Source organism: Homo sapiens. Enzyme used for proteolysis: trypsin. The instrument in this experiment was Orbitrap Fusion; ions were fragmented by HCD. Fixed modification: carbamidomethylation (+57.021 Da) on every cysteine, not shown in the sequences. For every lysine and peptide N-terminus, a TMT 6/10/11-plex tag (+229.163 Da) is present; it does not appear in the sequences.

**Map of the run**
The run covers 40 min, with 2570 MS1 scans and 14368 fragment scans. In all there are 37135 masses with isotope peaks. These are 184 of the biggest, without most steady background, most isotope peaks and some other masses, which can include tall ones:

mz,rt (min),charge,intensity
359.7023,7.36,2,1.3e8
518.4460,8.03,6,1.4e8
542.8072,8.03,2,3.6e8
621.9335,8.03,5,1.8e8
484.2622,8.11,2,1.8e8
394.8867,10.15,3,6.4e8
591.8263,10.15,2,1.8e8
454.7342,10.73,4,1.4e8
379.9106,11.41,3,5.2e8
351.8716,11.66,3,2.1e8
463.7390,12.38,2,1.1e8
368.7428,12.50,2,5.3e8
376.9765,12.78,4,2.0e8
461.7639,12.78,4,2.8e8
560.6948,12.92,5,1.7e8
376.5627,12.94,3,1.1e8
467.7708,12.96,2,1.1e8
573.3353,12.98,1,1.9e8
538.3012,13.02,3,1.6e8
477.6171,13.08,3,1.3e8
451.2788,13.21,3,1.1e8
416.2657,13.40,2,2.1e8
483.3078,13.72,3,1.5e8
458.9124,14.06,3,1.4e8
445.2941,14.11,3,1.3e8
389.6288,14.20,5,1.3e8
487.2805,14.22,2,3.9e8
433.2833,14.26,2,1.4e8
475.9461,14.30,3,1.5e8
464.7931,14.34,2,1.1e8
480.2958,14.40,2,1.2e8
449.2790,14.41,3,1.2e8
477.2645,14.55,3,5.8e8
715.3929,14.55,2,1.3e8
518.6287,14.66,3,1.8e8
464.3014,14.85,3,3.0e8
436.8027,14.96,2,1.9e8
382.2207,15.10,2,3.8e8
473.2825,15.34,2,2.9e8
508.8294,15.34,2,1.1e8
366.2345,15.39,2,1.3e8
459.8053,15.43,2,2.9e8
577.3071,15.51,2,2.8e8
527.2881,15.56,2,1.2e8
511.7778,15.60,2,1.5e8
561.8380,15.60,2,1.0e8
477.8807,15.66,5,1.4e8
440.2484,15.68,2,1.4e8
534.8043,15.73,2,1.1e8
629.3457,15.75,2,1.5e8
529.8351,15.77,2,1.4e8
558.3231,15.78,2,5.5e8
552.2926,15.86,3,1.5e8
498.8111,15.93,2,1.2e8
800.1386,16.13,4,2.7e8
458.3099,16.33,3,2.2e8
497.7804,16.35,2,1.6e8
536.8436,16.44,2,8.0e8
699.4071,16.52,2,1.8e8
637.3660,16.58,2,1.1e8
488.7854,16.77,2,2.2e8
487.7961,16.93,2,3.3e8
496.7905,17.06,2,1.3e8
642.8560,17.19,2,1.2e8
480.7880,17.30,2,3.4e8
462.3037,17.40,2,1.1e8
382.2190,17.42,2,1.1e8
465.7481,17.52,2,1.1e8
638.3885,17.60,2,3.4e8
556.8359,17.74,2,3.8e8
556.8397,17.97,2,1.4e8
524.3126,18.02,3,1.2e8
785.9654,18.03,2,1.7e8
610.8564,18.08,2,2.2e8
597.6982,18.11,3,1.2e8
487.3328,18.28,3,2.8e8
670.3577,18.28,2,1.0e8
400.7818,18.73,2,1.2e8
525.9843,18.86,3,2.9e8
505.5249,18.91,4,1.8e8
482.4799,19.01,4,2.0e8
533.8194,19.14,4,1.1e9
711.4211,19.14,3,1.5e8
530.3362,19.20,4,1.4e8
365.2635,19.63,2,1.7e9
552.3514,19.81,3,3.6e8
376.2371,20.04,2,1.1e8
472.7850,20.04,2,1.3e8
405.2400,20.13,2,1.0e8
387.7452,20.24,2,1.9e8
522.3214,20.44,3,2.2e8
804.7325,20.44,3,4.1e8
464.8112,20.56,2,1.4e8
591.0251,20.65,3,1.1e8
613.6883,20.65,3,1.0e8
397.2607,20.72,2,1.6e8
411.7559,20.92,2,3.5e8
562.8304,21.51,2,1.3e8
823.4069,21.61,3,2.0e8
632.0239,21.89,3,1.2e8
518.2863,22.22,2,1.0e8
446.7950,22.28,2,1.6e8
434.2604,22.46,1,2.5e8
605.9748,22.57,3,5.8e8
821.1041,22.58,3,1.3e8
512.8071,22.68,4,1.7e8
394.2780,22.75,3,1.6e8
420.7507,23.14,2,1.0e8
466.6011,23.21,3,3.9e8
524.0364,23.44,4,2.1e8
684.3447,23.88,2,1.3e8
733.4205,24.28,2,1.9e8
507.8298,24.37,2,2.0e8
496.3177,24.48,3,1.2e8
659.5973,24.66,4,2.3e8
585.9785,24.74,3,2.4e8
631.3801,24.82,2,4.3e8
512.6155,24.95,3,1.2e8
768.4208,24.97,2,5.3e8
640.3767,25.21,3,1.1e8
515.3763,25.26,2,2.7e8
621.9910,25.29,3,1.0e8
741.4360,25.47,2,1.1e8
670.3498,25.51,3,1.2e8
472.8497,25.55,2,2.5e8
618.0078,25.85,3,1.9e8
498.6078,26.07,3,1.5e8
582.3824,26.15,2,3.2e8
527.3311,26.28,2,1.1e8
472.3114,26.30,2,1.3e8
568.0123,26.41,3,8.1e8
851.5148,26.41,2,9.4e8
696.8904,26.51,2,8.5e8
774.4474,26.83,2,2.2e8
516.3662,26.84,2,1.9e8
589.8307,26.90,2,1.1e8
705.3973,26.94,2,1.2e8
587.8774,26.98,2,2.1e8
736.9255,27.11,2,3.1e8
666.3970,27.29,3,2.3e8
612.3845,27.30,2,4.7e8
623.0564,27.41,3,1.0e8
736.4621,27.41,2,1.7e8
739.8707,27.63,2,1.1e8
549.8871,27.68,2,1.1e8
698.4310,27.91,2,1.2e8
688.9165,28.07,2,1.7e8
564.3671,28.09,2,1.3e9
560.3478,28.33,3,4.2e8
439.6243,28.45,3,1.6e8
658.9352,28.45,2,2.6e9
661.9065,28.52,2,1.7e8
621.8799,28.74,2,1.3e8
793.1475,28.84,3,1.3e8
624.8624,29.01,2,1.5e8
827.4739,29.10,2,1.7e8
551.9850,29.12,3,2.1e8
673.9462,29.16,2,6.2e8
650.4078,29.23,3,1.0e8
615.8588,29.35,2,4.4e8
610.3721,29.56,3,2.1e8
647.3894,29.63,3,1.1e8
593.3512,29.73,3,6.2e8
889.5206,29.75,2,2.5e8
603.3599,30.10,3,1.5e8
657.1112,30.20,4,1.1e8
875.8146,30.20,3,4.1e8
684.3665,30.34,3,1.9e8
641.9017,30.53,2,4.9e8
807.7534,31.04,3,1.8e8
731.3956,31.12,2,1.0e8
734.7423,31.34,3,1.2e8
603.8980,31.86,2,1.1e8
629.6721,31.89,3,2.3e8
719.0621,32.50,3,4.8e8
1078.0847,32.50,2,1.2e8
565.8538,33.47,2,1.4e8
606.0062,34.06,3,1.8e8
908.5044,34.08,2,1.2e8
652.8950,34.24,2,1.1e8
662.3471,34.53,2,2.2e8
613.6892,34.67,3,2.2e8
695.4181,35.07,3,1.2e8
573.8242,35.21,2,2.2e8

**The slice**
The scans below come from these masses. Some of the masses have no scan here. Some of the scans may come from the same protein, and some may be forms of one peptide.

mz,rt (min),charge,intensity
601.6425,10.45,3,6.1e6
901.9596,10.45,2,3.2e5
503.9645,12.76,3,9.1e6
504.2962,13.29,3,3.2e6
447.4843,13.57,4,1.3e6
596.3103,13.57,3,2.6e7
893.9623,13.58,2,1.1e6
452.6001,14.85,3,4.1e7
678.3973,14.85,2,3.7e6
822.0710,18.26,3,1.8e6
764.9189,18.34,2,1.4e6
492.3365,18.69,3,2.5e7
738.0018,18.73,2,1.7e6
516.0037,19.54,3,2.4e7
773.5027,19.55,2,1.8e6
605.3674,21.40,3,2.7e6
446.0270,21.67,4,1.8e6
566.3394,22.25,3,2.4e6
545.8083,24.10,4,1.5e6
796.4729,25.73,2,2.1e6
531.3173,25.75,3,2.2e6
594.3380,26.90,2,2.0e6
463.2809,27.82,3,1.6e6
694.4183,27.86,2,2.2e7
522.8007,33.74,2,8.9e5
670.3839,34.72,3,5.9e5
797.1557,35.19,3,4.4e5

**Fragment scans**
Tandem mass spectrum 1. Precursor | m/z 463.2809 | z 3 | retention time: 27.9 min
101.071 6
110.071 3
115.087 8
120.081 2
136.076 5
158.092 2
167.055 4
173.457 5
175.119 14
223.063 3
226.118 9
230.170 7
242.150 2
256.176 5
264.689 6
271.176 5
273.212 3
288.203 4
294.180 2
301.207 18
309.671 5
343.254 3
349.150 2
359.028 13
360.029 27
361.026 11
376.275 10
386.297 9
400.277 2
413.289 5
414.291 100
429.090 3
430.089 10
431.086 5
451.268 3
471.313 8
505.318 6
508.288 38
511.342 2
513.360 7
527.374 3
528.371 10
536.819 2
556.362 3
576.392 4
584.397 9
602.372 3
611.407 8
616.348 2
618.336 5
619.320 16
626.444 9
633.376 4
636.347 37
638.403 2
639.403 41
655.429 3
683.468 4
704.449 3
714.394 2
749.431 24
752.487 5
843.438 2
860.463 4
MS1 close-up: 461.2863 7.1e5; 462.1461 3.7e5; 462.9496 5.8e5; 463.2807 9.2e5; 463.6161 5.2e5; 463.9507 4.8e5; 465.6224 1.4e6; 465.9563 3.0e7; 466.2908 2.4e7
What each peak is: 414.291: b(2) | 639.403: b(4) | 508.288: y(4) | 636.347: y(5) | 749.431: y(6) | 301.207: b(1) | 619.320: y(5)-NH3 | 175.119: y(1) | 226.118: internal PQ | 386.297: a(2) | 611.407: a(4) | 230.170: tag ion | 101.071: imm(Q) | 136.076: imm(Y) | 752.487: b(5) | 271.176: y(2)-NH3 | 860.463: y(7)-NH3 | 288.203: y(2) | 273.212: a(1) | 451.268: y(3) | 158.092: y(1)-NH3 | 511.342: b(3) | 349.150: internal QGY | 242.150: internal QL
Ranking:
- AIPQLQGYLR	0.99
Source protein: Large ribosomal subunit protein eL6 (RPL6, Q02878)

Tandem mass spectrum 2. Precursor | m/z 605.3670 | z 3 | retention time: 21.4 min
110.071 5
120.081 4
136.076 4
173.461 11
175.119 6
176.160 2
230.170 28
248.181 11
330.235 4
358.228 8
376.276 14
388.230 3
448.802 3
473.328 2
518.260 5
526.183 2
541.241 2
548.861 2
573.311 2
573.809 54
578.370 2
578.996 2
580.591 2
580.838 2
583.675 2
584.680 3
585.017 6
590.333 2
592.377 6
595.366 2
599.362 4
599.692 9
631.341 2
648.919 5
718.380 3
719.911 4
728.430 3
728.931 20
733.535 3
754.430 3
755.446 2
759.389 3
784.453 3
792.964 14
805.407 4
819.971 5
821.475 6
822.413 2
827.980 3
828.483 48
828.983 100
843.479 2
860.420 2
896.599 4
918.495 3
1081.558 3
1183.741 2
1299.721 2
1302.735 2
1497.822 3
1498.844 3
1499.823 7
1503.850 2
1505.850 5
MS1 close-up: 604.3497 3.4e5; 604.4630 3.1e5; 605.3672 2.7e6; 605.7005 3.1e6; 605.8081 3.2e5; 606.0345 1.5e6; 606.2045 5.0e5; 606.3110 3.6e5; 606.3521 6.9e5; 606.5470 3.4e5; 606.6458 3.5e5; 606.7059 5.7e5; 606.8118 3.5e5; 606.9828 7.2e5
What each peak is: 230.170: tag ion | 728.931: y(8)(2+) | 376.276: y(1) | 599.692: prec-NH3(3+) | 358.228: b(1) | 592.377: y(6)(2+) | 648.919: y(7)(2+) | 518.260: b(2) | 805.407: b(5) | 599.362: prec-H2O(3+) | 136.076: imm(Y) | 719.911: b(8)(2+) | 330.235: a(1) | 896.599: y(3) | 448.802: y(3)(2+) | 918.495: b(6) | 718.380: b(4) | 733.535: y(2) | 1081.558: b(7) | 631.341: b(3) | 1183.741: y(6) | 548.861: y(5)(2+)
Ranking:
- QCLSSLYKK	0.99
Source protein: COP9 signalosome complex subunit 3 (COPS3, Q9UNS2)

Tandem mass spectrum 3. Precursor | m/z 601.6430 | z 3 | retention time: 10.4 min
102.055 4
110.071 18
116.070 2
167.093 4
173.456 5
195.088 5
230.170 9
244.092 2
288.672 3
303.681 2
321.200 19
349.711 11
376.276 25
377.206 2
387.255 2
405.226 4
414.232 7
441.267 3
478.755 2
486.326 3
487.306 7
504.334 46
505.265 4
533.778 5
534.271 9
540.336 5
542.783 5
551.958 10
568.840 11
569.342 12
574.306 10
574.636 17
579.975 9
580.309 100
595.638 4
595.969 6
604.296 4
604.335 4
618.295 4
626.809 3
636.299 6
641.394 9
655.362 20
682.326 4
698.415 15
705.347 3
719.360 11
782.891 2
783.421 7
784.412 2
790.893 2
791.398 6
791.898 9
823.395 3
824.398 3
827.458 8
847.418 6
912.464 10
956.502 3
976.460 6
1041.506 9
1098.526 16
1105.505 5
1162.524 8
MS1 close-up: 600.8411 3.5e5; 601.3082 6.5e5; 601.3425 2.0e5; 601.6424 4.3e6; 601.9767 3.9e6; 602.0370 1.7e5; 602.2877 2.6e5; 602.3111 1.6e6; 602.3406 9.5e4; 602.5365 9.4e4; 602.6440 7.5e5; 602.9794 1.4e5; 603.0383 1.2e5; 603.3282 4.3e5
What each peak is: 580.309: prec-CH4SO(3+) | 504.334: y(2) | 376.276: y(1) | 655.362: b(4)-CH4SO | 321.200: y(3)(2+) | 110.071: imm(H) | 1098.526: b(8)-CH4SO | 698.415: y(4) | 719.360: b(4) | 349.711: y(4)(2+) | 912.464: b(6)-CH4SO | 1041.506: b(7)-CH4SO | 230.170: tag ion | 641.394: y(3) | 534.271: y(7)-NH3(2+) | 1162.524: b(8) | 827.458: y(5) | 414.232: y(5)(2+) | 487.306: y(2)-NH3 | 783.421: b(5)-CH4SO | 976.460: b(6) | 595.969: prec-NH3(3+) | 847.418: b(5) | 542.783: y(7)(2+) | 1105.505: b(7) | 540.336: b(3)-CH4SO | 195.088: internal GH | 533.778: y(7)-H2O(2+) | 505.265: b(2) | 405.226: y(5)-H2O(2+) | 604.335: b(3) | 102.055: imm(E) | 595.638: prec-H2O(3+) | 167.093: internal GH-CO | 956.502: y(6) | 441.267: b(2)-CH4SO | 705.347: y(10)-NH3(2+) | 486.326: y(2)-H2O | 244.092: internal DQ | 478.755: y(6)(2+) | 377.206: b(1)
Ranking:
- M[Oxidation]QVDQEEGHQK	0.99
Source protein: Heat shock 70 kDa protein 4L (HSPA4L, O95757)

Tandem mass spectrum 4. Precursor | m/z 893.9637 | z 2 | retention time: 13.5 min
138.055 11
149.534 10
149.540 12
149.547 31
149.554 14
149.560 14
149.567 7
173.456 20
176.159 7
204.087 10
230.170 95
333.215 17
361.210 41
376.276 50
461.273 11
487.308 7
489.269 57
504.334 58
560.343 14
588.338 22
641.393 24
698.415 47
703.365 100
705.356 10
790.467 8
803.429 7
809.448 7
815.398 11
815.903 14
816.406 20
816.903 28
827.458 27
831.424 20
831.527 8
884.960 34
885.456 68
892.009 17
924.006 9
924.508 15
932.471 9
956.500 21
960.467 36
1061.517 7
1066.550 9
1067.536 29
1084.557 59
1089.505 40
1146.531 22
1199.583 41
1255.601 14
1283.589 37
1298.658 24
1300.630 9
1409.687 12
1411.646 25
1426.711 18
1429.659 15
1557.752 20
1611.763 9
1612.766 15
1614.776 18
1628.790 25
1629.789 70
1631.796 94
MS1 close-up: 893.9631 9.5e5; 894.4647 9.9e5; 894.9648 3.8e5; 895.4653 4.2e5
Against scan 3, the neutral mass is about 15.99 Da lighter. The peaks in common include that scan's y(1), y(2), y(3), y(4), y(5) and y(6). Moved by the same mass: scan 3's b(1) to 361.210, b(2) to 489.269, b(3) to 588.338, b(4) to 703.365, b(5) to 831.424.
What each peak is: 703.365: b(4) | 230.170: tag ion | 885.456: prec-NH3(2+) | 1084.557: y(7) | 504.334: y(2) | 489.269: b(2) | 376.276: y(1) | 698.415: y(4) | 361.210: b(1) | 1199.583: y(8) | 1089.505: b(7) | 1283.589: b(9) | 960.467: b(6) | 884.960: prec-H2O(2+) | 1067.536: y(7)-NH3 | 827.458: y(5) | 1411.646: b(10) | 641.393: y(3) | 1298.658: y(9) | 588.338: b(3) | 1146.531: b(8) | 956.500: y(6) | 831.424: b(5) | 1426.711: y(10) | 333.215: a(1) | 1255.601: a(9) | 560.343: a(3) | 1409.687: y(10)-NH3 | 461.273: a(2) | 1066.550: y(7)-H2O | 932.471: a(6) | 487.308: y(2)-NH3 | 803.429: a(5) | 1061.517: a(7) | 809.448: y(5)-H2O
Ranking:
- MQVDQEEGHQK	0.99
Source protein: Heat shock 70 kDa protein 4L (HSPA4L, O95757)

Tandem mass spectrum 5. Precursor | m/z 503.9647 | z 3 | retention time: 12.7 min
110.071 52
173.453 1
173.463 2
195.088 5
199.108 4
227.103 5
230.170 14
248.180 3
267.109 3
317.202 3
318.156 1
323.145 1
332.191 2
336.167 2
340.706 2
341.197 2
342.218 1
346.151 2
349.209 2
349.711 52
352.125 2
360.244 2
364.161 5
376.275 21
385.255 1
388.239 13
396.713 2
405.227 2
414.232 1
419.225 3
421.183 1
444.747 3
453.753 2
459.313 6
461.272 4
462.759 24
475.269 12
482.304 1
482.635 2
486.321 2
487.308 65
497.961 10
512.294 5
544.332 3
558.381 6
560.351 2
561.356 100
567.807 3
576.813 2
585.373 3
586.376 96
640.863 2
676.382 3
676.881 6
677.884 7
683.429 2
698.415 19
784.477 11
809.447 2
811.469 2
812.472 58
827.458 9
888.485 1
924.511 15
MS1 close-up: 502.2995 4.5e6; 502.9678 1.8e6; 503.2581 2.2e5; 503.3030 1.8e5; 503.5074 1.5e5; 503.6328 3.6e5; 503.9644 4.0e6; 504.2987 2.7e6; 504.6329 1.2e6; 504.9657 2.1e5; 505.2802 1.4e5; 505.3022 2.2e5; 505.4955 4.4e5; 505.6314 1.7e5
What each peak is: 561.356: y(3) | 586.376: b(4) | 487.308: b(3) | 812.472: b(6) | 349.711: y(4)(2+) | 110.071: imm(H) | 462.759: y(6)(2+) | 376.275: y(1) | 698.415: y(4) | 924.511: y(6) | 230.170: tag ion | 388.239: b(2) | 475.269: b(7)(2+) | 784.477: a(6) | 497.961: prec-H2O(3+) | 827.458: y(5) | 558.381: a(4) | 459.313: a(3) | 364.161: internal PEH | 512.294: y(7)(2+) | 227.103: internal PE | 195.088: internal HG | 199.108: internal PE-CO | 544.332: y(3)-NH3 | 567.807: b(9)(2+) | 317.202: b(1) | 267.109: internal EH | 809.447: y(5)-H2O | 683.429: b(5) | 341.197: y(4)-NH3(2+) | 360.244: a(2) | 346.151: internal PEH-H2O | 405.227: y(5)-H2O(2+) | 486.321: y(2)-H2O | 453.753: y(6)-H2O(2+) | 414.232: y(5)(2+) | 323.145: internal HGQ | 421.183: internal PEHG
Ranking:
- SAVVPEHGQK	0.99
Source protein: Testis-expressed protein 44 (TEX44, Q53QW1)

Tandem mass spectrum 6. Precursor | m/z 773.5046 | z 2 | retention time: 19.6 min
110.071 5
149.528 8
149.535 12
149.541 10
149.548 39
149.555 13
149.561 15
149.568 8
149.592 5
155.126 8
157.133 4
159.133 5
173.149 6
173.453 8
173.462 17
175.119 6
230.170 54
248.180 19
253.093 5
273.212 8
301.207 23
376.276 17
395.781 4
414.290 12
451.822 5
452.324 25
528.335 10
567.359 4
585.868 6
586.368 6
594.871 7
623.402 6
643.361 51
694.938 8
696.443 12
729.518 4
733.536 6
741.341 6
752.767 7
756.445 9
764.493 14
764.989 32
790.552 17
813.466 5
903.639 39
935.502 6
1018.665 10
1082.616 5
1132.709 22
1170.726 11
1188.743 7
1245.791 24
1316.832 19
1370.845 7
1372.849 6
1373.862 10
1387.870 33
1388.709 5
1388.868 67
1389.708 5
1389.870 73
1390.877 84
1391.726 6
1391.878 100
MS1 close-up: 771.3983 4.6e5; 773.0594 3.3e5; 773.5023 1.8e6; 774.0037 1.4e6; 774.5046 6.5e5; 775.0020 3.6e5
What each peak is: 230.170: tag ion | 643.361: b(4) | 903.639: y(4) | 764.989: prec-NH3(2+) | 452.324: y(4)(2+) | 1245.791: y(7) | 301.207: b(1) | 1132.709: y(6) | 376.276: y(1) | 790.552: y(3) | 764.493: prec-H2O(2+) | 414.290: b(2) | 1170.726: b(7) | 1018.665: y(5) | 528.335: b(3) | 756.445: b(5) | 273.212: a(1) | 733.536: y(2) | 586.368: b(7)(2+) 13C | 585.868: b(7)(2+) | 623.402: y(7)(2+) | 813.466: b(6)
Ranking:
- ALNDLGKK	0.99
Source protein: Heat shock 70 kDa protein 4L (HSPA4L, O95757)

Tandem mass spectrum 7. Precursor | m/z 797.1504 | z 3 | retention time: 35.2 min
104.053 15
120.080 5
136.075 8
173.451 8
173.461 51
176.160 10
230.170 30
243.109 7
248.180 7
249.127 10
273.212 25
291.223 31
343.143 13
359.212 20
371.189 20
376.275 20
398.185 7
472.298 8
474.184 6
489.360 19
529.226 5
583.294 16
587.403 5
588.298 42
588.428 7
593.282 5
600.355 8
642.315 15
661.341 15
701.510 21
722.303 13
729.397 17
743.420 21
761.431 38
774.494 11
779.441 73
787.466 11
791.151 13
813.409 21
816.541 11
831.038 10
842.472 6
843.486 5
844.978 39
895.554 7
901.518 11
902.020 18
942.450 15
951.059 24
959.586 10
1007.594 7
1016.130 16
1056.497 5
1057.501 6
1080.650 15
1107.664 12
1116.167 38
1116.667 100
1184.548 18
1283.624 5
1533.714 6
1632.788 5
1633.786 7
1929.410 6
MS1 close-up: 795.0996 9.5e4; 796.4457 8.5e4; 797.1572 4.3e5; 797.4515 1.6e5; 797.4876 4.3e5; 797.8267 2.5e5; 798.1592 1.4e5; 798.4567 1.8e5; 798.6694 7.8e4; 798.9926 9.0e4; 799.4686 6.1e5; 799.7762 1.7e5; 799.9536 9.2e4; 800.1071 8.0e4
What each peak is: 844.978: b(11)(2+) | 230.170: tag ion | 951.059: b(13)(2+) | 701.510: y(4) | 359.212: b(1) | 376.275: y(1) | 489.360: y(2) | 902.020: b(12)(2+) 13C | 729.397: b(4) | 1016.130: y(14)(2+) | 791.151: prec-H2O(3+) | 787.466: b(10)(2+) | 774.494: y(10)(2+) | 816.541: y(5) | 901.518: b(12)(2+) | 831.038: y(11)(2+) | 959.586: y(13)(2+) | 600.355: b(3) | 472.298: b(2) | 588.428: y(3) | 1007.594: b(14)(2+) | 895.554: y(12)(2+) | 842.472: b(5) | 587.403: y(6)(2+)
Ranking:
- ELQELSSSIKDLVLK	0.90
Source protein: E3 UFM1-protein ligase 1 (UFL1, O94874)

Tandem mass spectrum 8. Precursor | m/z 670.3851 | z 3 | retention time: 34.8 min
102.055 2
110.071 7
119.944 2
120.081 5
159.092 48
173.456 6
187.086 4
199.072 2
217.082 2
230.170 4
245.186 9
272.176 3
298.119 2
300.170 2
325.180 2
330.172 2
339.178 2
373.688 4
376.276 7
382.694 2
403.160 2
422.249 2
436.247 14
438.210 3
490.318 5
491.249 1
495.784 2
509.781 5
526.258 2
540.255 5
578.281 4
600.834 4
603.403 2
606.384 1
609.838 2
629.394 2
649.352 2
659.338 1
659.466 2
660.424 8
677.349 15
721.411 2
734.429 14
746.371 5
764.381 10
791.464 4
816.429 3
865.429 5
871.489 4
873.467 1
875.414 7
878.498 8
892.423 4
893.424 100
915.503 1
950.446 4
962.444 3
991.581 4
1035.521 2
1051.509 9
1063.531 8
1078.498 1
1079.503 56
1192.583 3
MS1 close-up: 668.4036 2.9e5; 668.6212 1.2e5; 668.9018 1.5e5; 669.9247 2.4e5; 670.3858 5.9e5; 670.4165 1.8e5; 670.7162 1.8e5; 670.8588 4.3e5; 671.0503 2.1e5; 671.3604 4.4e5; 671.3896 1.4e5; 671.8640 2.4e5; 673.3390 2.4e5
What each peak is: 734.429: b(4) | 436.247: b(5)(2+) | 660.424: y(4) | 878.498: y(6) | 110.071: imm(H) | 376.276: y(1) | 490.318: y(2) | 120.081: imm(F) | 509.781: b(6)(2+) | 871.489: b(5) | 600.834: b(8)-H2O(2+) | 230.170: tag ion | 791.464: y(5) | 991.581: y(7) | 603.403: y(3) | 609.838: b(8)(2+)
Ranking:
- YLLDHFLSMGINK	0.99
Source protein: Kinesin-like protein KIF21A (KIF21A, Q7Z4S6)

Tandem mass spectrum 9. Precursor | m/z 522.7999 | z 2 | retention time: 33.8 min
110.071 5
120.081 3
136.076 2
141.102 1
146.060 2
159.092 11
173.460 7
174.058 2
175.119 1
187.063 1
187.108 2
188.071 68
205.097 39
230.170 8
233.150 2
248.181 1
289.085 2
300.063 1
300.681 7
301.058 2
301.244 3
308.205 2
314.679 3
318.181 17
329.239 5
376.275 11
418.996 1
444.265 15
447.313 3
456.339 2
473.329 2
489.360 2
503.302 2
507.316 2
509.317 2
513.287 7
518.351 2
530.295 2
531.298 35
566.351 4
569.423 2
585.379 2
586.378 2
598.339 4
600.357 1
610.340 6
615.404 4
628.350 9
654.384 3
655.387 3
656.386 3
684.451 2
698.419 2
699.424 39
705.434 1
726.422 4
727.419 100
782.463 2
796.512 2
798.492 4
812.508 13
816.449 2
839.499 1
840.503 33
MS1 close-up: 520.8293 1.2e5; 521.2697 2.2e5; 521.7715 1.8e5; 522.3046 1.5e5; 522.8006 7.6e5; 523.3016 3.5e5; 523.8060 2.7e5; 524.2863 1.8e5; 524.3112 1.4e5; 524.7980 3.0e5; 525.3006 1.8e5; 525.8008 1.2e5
What each peak is: 727.419: b(5) | 205.097: y(1) | 699.424: a(5) | 531.298: b(3) | 840.503: b(6) | 318.181: y(2) | 444.265: b(2) | 812.508: a(6) | 159.092: imm(W) | 628.350: b(4) | 230.170: tag ion | 513.287: b(3)-H2O | 610.340: b(4)-H2O | 329.239: b(1) | 301.244: a(1) | 503.302: a(3) | 600.357: a(4)
Ranking:
- VDSPVLW	0.99
Source protein: Oxysterol-binding protein-related protein 6 (OSBPL6, Q9BZF3)

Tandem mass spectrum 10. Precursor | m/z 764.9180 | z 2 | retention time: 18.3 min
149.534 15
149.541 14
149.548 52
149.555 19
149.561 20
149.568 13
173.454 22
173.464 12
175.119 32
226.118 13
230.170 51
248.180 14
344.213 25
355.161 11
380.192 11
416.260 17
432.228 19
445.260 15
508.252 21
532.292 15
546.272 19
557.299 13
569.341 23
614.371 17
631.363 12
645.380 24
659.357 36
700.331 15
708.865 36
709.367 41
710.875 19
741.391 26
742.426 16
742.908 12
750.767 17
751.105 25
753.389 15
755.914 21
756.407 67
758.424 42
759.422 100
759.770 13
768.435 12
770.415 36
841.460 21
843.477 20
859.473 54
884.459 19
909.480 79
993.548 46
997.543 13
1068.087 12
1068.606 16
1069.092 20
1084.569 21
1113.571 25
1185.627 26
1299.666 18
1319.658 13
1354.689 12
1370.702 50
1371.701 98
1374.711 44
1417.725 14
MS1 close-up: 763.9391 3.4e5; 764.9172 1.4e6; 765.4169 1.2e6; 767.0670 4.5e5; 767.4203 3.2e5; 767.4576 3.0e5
What each peak is: 759.422: b(5) | 756.407: prec-NH3(2+) | 230.170: tag ion | 770.415: y(6) | 175.119: y(1) | 1185.627: y(10) | 1113.571: b(8) | 344.213: b(1) | 645.380: b(4) | 1084.569: y(9) | 755.914: prec-H2O(2+) | 884.459: y(7) | 416.260: y(3) | 445.260: b(2) | 532.292: b(3) | 753.389: y(6)-NH3 | 997.543: y(8) | 355.161: internal PQE
Ranking:
- NTSLNPQELQR	0.99
Source protein: RanBP-type and C3HC4-type zinc finger-containing protein 1 (RBCK1, Q9BYM8)

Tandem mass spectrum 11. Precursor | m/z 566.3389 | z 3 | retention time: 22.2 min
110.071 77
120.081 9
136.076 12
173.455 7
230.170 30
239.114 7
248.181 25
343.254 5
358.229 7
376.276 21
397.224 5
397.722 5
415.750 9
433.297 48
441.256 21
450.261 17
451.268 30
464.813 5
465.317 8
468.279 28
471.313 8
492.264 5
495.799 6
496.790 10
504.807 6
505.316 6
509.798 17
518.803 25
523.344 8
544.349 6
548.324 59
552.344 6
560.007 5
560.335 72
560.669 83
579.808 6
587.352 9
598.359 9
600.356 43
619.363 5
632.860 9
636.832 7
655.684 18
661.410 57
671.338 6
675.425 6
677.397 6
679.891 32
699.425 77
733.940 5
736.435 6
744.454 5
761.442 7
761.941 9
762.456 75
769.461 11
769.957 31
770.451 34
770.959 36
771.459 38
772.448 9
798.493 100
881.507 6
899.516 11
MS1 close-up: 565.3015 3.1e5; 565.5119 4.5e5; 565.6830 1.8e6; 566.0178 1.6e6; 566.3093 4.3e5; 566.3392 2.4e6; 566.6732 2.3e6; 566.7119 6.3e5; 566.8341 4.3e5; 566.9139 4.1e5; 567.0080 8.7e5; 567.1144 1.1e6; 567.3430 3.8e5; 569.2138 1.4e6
What each peak is: 798.493: b(5) | 560.669: prec-H2O(3+) 13C | 110.071: imm(H) | 699.425: b(4) | 762.456: y(5) | 560.335: prec-H2O(3+) | 548.324: y(3) | 661.410: y(4) | 433.297: y(2) | 600.356: b(3) | 451.268: internal VHTL | 230.170: tag ion | 468.279: b(6)(2+) | 518.803: b(7)(2+) | 441.256: y(6)-H2O(2+) | 376.276: y(1) | 450.261: y(6)(2+) | 509.798: b(7)-H2O(2+) | 899.516: y(6) | 632.860: b(9)(2+) | 471.313: b(2) | 239.114: internal HT | 358.229: b(1) | 881.507: y(6)-H2O
Ranking:
- QLEVVHTLDGK	0.99
Source protein: E3 UFM1-protein ligase 1 (UFL1, O94874)

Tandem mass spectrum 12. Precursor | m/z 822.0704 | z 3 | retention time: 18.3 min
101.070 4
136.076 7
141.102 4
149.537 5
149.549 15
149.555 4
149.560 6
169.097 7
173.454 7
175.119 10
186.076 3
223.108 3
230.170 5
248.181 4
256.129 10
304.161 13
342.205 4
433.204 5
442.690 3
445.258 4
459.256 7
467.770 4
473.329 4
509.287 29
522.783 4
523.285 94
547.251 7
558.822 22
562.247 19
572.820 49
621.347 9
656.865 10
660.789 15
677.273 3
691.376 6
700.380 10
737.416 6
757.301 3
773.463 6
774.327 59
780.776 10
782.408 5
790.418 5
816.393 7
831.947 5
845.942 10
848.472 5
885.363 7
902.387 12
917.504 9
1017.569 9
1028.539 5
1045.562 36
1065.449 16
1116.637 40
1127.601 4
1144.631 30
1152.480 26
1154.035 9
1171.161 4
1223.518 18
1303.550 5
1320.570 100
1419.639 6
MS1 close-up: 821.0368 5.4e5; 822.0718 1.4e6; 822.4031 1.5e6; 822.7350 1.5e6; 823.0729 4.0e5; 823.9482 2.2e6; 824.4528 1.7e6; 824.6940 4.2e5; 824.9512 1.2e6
What each peak is: 1320.570: y(11) | 523.285: b(7)(2+) | 774.327: y(6) | 572.820: b(8)(2+) | 1116.637: a(8) | 1045.562: b(7) | 1144.631: b(8) | 1152.480: y(9) | 562.247: y(4) | 1223.518: y(10) | 1065.449: y(8) | 660.789: y(11)(2+) | 304.161: y(2) | 902.387: y(7) | 256.129: internal PAS | 845.942: b(13)(2+) | 175.119: y(1) | 656.865: b(10)(2+) | 700.380: b(11)(2+) | 917.504: b(6) | 1017.569: a(7) | 621.347: b(9)(2+) | 169.097: internal PA | 547.251: internal PASYQ | 816.393: prec-NH3(3+) | 459.256: b(6)(2+) | 885.363: y(7)-NH3 | 136.076: imm(Y) | 737.416: b(5)-NH3 | 1419.639: y(12) | 691.376: b(11)-H2O(2+) | 433.204: y(3) | 1028.539: b(7)-NH3 | 230.170: tag ion | 1303.550: y(11)-NH3 | 141.102: internal PA-CO | 1127.601: b(8)-NH3 | 101.070: imm(Q) | 342.205: b(4)(2+) | 677.273: y(5) | 757.301: y(6)-NH3 | 442.690: y(7)-H2O(2+)
Ranking:
- ARPEAYQVPASYQPDEEER	0.99
Source protein: RanBP-type and C3HC4-type zinc finger-containing protein 1 (RBCK1, Q9BYM8)

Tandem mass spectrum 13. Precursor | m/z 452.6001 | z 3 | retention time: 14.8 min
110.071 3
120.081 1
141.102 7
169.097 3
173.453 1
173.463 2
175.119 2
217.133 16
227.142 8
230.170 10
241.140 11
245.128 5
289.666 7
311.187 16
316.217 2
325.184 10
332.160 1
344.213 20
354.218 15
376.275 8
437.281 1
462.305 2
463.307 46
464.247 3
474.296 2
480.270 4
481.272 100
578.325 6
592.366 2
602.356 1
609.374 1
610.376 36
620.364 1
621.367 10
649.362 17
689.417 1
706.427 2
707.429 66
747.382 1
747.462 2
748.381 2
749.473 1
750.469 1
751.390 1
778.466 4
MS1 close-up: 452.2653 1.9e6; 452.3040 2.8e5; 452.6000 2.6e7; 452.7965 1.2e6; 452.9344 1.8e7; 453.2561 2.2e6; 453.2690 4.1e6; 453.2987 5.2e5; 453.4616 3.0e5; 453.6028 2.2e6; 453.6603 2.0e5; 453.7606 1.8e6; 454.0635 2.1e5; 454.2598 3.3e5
What each peak is: 481.272: b(2) | 707.429: y(4) | 463.307: y(2) | 610.376: y(3) | 344.213: b(1) | 649.362: b(4) | 217.133: internal PF-CO | 354.218: y(4)(2+) | 241.140: b(2)(2+) | 621.367: a(4) | 230.170: tag ion | 325.184: b(4)(2+) | 376.275: y(1) | 289.666: b(3)(2+) | 141.102: internal PA-CO | 578.325: b(3) | 245.128: internal PF | 778.466: y(5) | 169.097: internal PA | 110.071: imm(H) | 464.247: b(2)-NH3 | 592.366: y(3)-H2O | 316.217: a(1) | 120.081: imm(F) | 332.160: internal PFS | 689.417: y(4)-H2O
Ranking:
- NHPAPFSK	0.99
Source protein: Heat shock 70 kDa protein 4L (HSPA4L, O95757)

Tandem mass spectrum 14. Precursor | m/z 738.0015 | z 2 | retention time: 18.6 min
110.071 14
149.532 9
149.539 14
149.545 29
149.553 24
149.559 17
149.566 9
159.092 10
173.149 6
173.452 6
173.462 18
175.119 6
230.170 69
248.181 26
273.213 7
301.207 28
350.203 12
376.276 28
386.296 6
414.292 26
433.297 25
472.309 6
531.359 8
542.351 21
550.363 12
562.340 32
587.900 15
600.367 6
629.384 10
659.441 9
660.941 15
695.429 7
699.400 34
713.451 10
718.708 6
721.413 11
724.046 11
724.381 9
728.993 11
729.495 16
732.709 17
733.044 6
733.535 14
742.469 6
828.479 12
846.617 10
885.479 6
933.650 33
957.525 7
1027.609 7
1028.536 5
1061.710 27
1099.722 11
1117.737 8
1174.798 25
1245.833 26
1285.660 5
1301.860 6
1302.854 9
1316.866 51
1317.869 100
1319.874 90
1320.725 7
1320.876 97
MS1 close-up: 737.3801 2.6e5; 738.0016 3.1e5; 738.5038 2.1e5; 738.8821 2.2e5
What each peak is: 230.170: tag ion | 933.650: y(4) | 376.276: y(1) | 301.207: b(1) | 1061.710: y(5) | 414.292: b(2) | 1174.798: y(6) | 542.351: b(3) | 729.495: prec-H2O(2+) 13C | 587.900: y(6)(2+) | 733.535: y(2) | 550.363: b(6)(2+) | 1099.722: b(6) | 728.993: prec-H2O(2+) | 846.617: y(3) | 629.384: b(4) | 531.359: y(5)(2+) | 273.213: a(1) | 386.296: a(2) | 742.469: b(5)
Ranking:
- AIQSLKK	0.99
Source protein: ATP synthase F(0) complex subunit g, mitochondrial (ATP5MG, O75964) (or a close relative)

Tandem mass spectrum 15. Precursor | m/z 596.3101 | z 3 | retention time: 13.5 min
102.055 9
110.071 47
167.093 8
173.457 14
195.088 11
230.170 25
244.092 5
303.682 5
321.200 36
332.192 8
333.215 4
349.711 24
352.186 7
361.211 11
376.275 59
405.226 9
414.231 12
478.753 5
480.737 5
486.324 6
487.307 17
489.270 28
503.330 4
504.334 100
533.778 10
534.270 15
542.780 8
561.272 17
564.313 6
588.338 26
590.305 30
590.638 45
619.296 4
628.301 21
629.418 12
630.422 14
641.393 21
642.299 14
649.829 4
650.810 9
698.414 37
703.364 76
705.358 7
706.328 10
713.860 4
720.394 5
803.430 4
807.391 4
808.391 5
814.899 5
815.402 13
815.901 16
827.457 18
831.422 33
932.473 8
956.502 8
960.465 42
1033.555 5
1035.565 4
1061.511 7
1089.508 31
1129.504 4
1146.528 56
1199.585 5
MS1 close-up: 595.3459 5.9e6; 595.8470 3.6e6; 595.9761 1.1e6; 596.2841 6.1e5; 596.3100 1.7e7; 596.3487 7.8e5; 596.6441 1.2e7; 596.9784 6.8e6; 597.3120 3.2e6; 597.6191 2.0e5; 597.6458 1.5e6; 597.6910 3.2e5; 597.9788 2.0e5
Same neutral mass as scan 4, in a different charge state and at about the same time. Shared peaks include that scan's b(8), y(1), y(2), y(3), y(4), y(5), y(6) and y(8).
What each peak is: 504.334: y(2) | 703.364: b(4) | 376.275: y(1) | 1146.528: b(8) | 110.071: imm(H) | 590.638: prec-NH3(3+) | 960.465: b(6) | 698.414: y(4) | 321.200: y(3)(2+) | 831.422: b(5) | 1089.508: b(7) | 590.305: prec-H2O(3+) | 489.270: b(2) | 588.338: b(3) | 230.170: tag ion | 349.711: y(4)(2+) | 641.393: y(3) | 827.457: y(5) | 487.307: y(2)-NH3 | 534.270: y(7)-NH3(2+) | 642.299: b(9)(2+) | 414.231: y(5)(2+) | 361.211: b(1) | 195.088: internal GH | 533.778: y(7)-H2O(2+) | 706.328: b(10)(2+) | 102.055: imm(E) | 405.226: y(5)-H2O(2+) | 542.780: y(7)(2+) | 167.093: internal GH-CO | 932.473: a(6) | 956.502: y(6) | 1061.511: a(7) | 486.324: y(2)-H2O | 244.092: internal DQ | 478.753: y(6)(2+) | 1199.585: y(8) | 333.215: a(1) | 649.829: y(9)(2+) | 1129.504: b(8)-NH3 | 803.430: a(5) | 713.860: y(10)(2+)
Ranking:
- MQVDQEEGHQK	0.99
Source protein: Heat shock 70 kDa protein 4L (HSPA4L, O95757)

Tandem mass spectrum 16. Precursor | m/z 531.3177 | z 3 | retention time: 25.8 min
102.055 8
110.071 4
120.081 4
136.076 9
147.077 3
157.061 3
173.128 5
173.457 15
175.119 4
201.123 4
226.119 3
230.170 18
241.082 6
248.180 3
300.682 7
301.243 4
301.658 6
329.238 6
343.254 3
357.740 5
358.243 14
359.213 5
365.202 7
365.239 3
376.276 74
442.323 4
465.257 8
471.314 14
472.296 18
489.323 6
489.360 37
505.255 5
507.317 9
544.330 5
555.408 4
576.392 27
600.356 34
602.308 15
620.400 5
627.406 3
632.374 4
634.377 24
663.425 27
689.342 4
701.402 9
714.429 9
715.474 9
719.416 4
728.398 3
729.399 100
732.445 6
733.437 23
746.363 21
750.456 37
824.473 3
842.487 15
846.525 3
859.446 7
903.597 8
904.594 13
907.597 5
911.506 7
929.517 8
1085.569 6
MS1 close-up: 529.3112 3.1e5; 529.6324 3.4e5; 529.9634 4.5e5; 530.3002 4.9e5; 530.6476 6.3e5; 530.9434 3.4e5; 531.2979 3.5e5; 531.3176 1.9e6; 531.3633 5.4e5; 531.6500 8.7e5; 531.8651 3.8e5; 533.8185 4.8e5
Against scan 7, the neutral mass is about 797.50 Da lighter. Recurring here: that scan's b(1), b(2), b(3), b(4), b(5), y(1) and y(2).
What each peak is: 729.399: b(4) | 376.276: y(1) | 489.360: y(2) | 750.456: y(5) | 600.356: b(3) | 576.392: y(3) | 663.425: y(4) | 733.437: y(5)-NH3 | 230.170: tag ion | 472.296: b(2) | 842.487: b(5) | 701.402: a(4) | 102.055: imm(E) | 929.517: b(6) | 911.506: b(6)-H2O | 1085.569: b(8)-H2O | 732.445: y(5)-H2O | 359.213: b(1) | 173.128: internal LS-CO | 201.123: internal LS | 824.473: b(5)-H2O
Ranking:
- ELQELSSSIK	0.99
Source protein: E3 UFM1-protein ligase 1 (UFL1, O94874)

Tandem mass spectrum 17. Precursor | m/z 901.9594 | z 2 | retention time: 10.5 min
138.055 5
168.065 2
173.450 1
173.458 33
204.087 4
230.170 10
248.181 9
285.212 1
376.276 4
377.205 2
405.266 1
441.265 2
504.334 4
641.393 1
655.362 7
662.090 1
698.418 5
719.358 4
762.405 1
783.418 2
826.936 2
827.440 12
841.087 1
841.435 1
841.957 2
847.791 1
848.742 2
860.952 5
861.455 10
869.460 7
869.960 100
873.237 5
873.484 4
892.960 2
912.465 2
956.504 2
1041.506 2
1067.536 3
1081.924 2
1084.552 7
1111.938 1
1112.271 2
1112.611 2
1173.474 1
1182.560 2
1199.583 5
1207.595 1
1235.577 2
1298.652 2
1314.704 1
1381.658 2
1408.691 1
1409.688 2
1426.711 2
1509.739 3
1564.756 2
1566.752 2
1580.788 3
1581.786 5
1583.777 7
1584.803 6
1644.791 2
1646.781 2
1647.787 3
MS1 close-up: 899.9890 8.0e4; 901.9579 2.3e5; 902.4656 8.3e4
The same neutral mass as scan 3, at another charge and at about the same time. Shared peaks include that scan's b(1), b(4), y(1), y(2), y(3), y(4) and y(6).
What each peak is: 869.960: prec-CH4SO(2+) | 230.170: tag ion | 1084.552: y(7) | 655.362: b(4)-CH4SO | 1199.583: y(8) | 698.418: y(4) | 504.334: y(2) | 719.358: b(4) | 376.276: y(1) | 1067.536: y(7)-NH3 | 892.960: prec-H2O(2+) | 783.418: b(5)-CH4SO | 1409.688: y(10)-NH3 | 1298.652: y(9) | 912.465: b(6)-CH4SO | 1235.577: b(9)-CH4SO | 1041.506: b(7)-CH4SO | 956.504: y(6) | 441.265: b(2)-CH4SO | 377.205: b(1) | 1426.711: y(10) | 1182.560: y(8)-NH3 | 641.393: y(3) | 1408.691: y(10)-H2O
Ranking:
- M[Oxidation]QVDQEEGHQK	0.90
Source protein: Heat shock 70 kDa protein 4L (HSPA4L, O95757)

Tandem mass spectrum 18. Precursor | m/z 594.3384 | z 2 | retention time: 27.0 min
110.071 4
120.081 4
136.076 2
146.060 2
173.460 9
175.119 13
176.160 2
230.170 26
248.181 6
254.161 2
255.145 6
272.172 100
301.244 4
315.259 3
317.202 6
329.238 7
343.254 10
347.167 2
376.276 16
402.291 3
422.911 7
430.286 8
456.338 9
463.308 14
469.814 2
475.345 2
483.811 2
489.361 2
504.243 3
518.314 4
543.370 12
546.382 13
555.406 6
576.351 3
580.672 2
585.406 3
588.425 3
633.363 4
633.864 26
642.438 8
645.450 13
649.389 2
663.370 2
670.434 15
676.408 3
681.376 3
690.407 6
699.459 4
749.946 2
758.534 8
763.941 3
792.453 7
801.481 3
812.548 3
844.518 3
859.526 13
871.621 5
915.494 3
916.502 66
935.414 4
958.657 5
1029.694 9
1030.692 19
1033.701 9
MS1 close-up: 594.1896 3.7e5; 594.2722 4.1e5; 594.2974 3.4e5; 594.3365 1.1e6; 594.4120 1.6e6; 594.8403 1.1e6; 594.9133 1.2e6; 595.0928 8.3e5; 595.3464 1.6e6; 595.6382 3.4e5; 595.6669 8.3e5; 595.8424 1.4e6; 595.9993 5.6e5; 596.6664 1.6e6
What each peak is: 272.172: y(2) | 916.502: b(6) | 230.170: tag ion | 670.434: b(4) | 175.119: y(1) | 343.254: b(1) | 456.338: b(2) | 555.406: b(3) | 255.145: y(2)-NH3 | 315.259: a(1) | 801.481: b(5) | 254.161: y(2)-H2O
Ranking:
- LLVDMDPR	0.99
Source protein: Mitochondrial enolase superfamily member 1 (ENOSF1, Q7L5Y1)
Probable co-eluting peptide: SLIVGLK/2 at m/z 594.41, with 376.276: y(1) | 430.286: b(2) | 489.361: y(2) | 543.370: b(3) | 546.382: y(3) | 642.438: b(4) | 645.450: y(4) | 699.459: b(5) | 758.534: y(5) | 812.548: b(6) | 871.621: y(6)

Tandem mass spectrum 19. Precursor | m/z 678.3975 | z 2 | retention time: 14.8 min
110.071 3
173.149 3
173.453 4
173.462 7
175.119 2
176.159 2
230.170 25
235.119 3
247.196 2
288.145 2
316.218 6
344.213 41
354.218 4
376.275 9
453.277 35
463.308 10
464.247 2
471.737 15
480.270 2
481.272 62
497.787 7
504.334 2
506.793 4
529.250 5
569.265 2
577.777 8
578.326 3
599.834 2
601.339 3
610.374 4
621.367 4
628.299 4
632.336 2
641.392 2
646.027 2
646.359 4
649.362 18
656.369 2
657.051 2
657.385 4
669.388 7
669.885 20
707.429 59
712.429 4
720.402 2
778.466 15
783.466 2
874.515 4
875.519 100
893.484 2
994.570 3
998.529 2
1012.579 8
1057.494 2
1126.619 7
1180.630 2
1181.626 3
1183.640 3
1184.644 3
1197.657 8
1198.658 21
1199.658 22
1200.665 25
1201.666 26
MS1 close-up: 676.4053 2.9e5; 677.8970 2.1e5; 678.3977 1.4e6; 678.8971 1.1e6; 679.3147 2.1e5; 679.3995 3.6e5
The same neutral mass as scan 13, in a different charge state and at about the same time. Recurring here: scan 13's b(3), b(4), y(1), y(2), y(3), y(4), y(4)(2+) and y(5).
What each peak is: 875.519: y(6) | 481.272: b(2) | 707.429: y(4) | 344.213: b(1) | 453.277: a(2) | 230.170: tag ion | 669.885: prec-NH3(2+) | 649.362: b(4) | 778.466: y(5) | 463.308: y(2) | 376.275: y(1) | 1012.579: y(7) | 669.388: prec-H2O(2+) | 497.787: y(7)-H2O(2+) | 316.218: a(1) | 621.367: a(4) | 354.218: y(4)(2+) | 506.793: y(7)(2+) | 610.374: y(3) | 578.326: b(3) | 994.570: y(7)-H2O | 110.071: imm(H) | 235.119: internal HP | 893.484: b(6) | 464.247: b(2)-NH3 | 632.336: b(4)-NH3
Ranking:
- NHPAPFSK	0.99
Source protein: Heat shock 70 kDa protein 4L (HSPA4L, O95757)

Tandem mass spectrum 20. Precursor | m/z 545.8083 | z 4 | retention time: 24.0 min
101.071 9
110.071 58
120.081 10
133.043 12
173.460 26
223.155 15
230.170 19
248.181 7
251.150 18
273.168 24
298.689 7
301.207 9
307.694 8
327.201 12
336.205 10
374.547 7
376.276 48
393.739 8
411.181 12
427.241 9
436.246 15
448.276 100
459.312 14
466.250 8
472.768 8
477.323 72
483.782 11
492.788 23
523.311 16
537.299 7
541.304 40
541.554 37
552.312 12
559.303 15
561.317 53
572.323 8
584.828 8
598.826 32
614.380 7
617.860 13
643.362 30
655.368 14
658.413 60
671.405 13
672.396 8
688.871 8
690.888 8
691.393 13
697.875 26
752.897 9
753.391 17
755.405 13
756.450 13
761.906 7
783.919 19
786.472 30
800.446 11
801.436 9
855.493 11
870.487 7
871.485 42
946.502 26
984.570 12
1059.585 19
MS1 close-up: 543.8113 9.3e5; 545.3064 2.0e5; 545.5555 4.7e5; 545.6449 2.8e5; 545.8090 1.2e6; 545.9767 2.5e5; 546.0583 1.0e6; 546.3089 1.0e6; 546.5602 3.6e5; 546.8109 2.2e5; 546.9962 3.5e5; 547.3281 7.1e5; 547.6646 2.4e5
What each peak is: 448.276: b(2) | 477.323: y(2) | 658.413: b(4) | 110.071: imm(H) | 561.317: y(8)(2+) | 376.276: y(1) | 871.485: y(6) | 541.304: prec-H2O(4+) | 541.554: prec-NH3(4+) | 598.826: b(8)(2+) | 786.472: b(5) | 946.502: b(6) | 697.875: y(10)(2+) | 492.788: y(7)(2+) | 783.919: b(12)(2+) | 230.170: tag ion | 1059.585: b(7) | 251.150: internal IH | 753.391: y(11)-NH3(2+) | 223.155: internal IH-CO | 436.246: y(6)(2+) | 655.368: b(9)(2+) | 459.312: y(2)-H2O | 617.860: y(9)(2+) | 755.405: b(11)(2+) | 671.405: y(4) | 411.181: internal CIH | 984.570: y(7) | 552.312: y(8)-H2O(2+) | 133.043: imm(C(cam)) | 327.201: y(4)-H2O(2+) | 483.782: y(7)-H2O(2+) | 800.446: y(5) | 120.081: imm(F) | 336.205: y(4)(2+) | 101.071: imm(Q) | 301.207: b(1) | 427.241: y(6)-H2O(2+) | 752.897: y(11)-H2O(2+) | 307.694: y(3)(2+) | 690.888: b(10)(2+) | 688.871: y(10)-H2O(2+) | 614.380: y(3) | 374.547: y(8)(3+) | 298.689: y(3)-H2O(2+) | 761.906: y(11)(2+)
Ranking:
- AFPLQCIHIAEGHTK	0.99
Source protein: Kinesin-like protein KIF21A (KIF21A, Q7Z4S6)

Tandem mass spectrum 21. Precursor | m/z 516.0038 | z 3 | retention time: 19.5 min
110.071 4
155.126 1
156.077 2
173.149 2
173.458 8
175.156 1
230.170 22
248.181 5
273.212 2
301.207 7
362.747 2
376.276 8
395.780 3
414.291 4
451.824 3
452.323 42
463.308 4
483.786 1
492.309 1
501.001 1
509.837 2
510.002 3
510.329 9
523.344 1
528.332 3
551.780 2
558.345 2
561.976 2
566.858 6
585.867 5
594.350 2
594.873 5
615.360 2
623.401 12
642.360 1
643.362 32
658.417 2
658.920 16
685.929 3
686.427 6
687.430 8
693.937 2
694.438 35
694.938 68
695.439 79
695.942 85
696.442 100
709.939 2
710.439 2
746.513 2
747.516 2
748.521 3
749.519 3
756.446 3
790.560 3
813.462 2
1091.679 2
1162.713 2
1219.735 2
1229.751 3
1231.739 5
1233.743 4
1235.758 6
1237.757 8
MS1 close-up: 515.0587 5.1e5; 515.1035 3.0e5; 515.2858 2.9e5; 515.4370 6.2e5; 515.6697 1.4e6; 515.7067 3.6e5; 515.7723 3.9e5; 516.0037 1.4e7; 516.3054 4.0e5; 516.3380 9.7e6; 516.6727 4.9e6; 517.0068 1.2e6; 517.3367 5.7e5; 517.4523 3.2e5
The same neutral mass as scan 6, in a different charge state and at about the same time. Recurring here: scan 6's b(4), b(5), b(6), b(7)(2+), y(1), y(3), y(4)(2+) and y(7)(2+).
What each peak is: 452.323: y(4)(2+) | 643.362: b(4) | 230.170: tag ion | 623.401: y(7)(2+) | 510.329: prec-NH3(3+) | 376.276: y(1) | 301.207: b(1) | 566.858: y(6)(2+) | 585.867: b(7)(2+) | 414.291: b(2) | 395.780: y(3)(2+) | 510.002: prec-H2O(3+) | 790.560: y(3) | 528.332: b(3) | 756.446: b(5) | 273.212: a(1) | 509.837: y(5)(2+) | 813.462: b(6) | 558.345: y(6)-NH3(2+)
Ranking:
- ALNDLGKK	0.99
Source protein: Heat shock 70 kDa protein 4L (HSPA4L, O95757)

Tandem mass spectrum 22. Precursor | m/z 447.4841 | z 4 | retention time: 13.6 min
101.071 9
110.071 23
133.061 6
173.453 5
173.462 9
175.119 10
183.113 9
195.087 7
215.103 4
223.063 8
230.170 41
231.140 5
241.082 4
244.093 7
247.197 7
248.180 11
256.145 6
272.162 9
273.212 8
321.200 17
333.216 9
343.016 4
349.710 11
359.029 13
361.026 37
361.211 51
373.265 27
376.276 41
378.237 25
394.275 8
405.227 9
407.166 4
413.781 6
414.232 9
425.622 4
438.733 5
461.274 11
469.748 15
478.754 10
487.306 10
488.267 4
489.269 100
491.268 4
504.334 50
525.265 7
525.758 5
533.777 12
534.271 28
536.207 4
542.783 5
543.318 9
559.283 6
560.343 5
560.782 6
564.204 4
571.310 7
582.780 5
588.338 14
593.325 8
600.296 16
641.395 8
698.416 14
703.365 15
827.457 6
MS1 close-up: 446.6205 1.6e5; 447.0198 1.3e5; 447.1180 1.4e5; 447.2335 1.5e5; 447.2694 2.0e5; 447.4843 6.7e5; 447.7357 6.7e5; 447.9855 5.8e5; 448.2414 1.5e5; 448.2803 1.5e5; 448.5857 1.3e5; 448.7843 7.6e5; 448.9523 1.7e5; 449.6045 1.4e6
The same neutral mass as scan 15, at another charge and at about the same time. Shared peaks include scan 15's y(3), y(3)(2+), y(4), y(4)(2+), y(5), y(5)(2+), y(6)(2+) and y(7)(2+).
What each peak is: 489.269: b(2) | 361.211: b(1) | 504.334: y(2) | 230.170: tag ion | 376.276: y(1) | 534.271: y(7)-NH3(2+) | 110.071: imm(H) | 321.200: y(3)(2+) | 600.296: y(8)(2+) | 703.365: b(4) | 469.748: y(6)-H2O(2+) | 588.338: b(3) | 698.416: y(4) | 533.777: y(7)-H2O(2+) | 461.274: a(2) | 349.710: y(4)(2+) | 487.306: y(2)-NH3 | 478.754: y(6)(2+) | 333.216: a(1) | 414.232: y(5)(2+) | 405.227: y(5)-H2O(2+) | 101.071: imm(Q) | 641.395: y(3) | 571.310: b(3)-NH3 | 195.087: internal GH | 244.093: internal DQ | 827.457: y(5) | 560.343: a(3) | 542.783: y(7)(2+) | 215.103: internal VD
Ranking:
- MQVDQEEGHQK	0.99
Source protein: Heat shock 70 kDa protein 4L (HSPA4L, O95757)

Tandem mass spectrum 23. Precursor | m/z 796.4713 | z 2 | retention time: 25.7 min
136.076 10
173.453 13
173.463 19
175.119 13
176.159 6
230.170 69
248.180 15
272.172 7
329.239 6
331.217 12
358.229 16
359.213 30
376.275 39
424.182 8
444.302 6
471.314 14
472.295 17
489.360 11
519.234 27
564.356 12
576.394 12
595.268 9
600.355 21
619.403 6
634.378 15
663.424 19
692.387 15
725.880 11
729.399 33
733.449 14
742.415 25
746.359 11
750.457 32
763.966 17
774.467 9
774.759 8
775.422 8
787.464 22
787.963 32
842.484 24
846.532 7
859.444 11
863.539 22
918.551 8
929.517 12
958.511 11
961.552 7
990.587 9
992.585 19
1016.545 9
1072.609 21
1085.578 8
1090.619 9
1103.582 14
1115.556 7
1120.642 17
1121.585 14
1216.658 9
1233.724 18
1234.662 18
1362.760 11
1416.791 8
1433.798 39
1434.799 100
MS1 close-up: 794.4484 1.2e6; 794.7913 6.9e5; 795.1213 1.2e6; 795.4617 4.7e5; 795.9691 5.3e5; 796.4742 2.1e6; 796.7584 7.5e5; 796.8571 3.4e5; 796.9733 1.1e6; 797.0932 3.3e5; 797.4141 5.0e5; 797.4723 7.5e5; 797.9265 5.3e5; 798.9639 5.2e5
The same neutral mass as scan 16, at another charge and at about the same time. Shared peaks include that scan's b(4), b(5), b(6), y(1), y(2), y(3), y(4) and y(5).
What each peak is: 230.170: tag ion | 376.275: y(1) | 729.399: b(4) | 787.963: prec-NH3(2+) | 750.457: y(5) | 359.213: b(1) | 842.484: b(5) | 787.464: prec-H2O(2+) | 863.539: y(6) | 600.355: b(3) | 663.424: y(4) | 992.585: y(7) | 1233.724: y(9) | 1120.642: y(8) | 472.295: b(2) | 1103.582: b(8) | 929.517: b(6) | 576.394: y(3) | 331.217: a(1) | 489.360: y(2) | 1216.658: b(9) | 1016.545: b(7) | 1085.578: b(8)-H2O | 444.302: a(2)
Ranking:
- ELQELSSSIK	0.99
Source protein: E3 UFM1-protein ligase 1 (UFL1, O94874)

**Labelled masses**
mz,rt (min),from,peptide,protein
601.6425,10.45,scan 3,M[Oxidation]QVDQEEGHQK,HSPA4L
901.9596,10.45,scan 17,M[Oxidation]QVDQEEGHQK,HSPA4L
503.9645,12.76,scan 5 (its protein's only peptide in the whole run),SAVVPEHGQK,TEX44 (rests on one peptide)
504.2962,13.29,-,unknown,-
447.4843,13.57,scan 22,MQVDQEEGHQK,HSPA4L
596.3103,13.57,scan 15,MQVDQEEGHQK,HSPA4L
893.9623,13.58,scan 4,MQVDQEEGHQK,HSPA4L
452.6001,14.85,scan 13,NHPAPFSK,HSPA4L
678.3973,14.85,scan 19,NHPAPFSK,HSPA4L
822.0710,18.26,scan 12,ARPEAYQVPASYQPDEEER,RBCK1
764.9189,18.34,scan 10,NTSLNPQELQR,RBCK1
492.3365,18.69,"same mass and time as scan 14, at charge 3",AIQSLKK,ATP5MG (or a close relative)
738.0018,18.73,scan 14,AIQSLKK,ATP5MG (or a close relative)
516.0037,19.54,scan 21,ALNDLGKK,HSPA4L
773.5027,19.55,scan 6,ALNDLGKK,HSPA4L
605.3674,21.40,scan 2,QCLSSLYKK,COPS3
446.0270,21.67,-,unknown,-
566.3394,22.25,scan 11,QLEVVHTLDGK,UFL1
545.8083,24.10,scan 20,AFPLQCIHIAEGHTK,KIF21A
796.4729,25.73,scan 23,ELQELSSSIK,UFL1
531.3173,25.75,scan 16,ELQELSSSIK,UFL1
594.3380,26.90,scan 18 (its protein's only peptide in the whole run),LLVDMDPR,ENOSF1 (rests on one peptide)
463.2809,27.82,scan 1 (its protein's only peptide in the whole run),AIPQLQGYLR,RPL6 (rests on one peptide)
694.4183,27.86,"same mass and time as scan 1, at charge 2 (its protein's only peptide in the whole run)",AIPQLQGYLR,RPL6 (rests on one peptide)
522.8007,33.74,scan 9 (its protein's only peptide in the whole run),VDSPVLW,OSBPL6 (rests on one peptide)
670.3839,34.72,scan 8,YLLDHFLSMGINK,KIF21A
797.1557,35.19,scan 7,ELQELSSSIKDLVLK,UFL1

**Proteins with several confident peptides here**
- Scans 3, 4, 6, 13, 15, 17, 19, 21 and 22: 3 peptides of Heat shock 70 kDa protein 4L (HSPA4L, O95757). These scans cover residues 423-430, 529-539 and 701-708 of its 839 residues.
- Scans 7, 11, 16 and 23: 3 peptides of E3 UFM1-protein ligase 1 (UFL1, O94874). These scans cover residues 44-54 and 771-785 of its 794 residues.
- Scans 8 and 20: 2 peptides of Kinesin-like protein KIF21A (KIF21A, Q7Z4S6). These scans cover residues 1039-1051 and 1334-1348 of its 1674 residues.
- Scans 10 and 12: 2 peptides of RanBP-type and C3HC4-type zinc finger-containing protein 1 (RBCK1, Q9BYM8). These scans cover residues 135-145 and 219-237 of its 510 residues.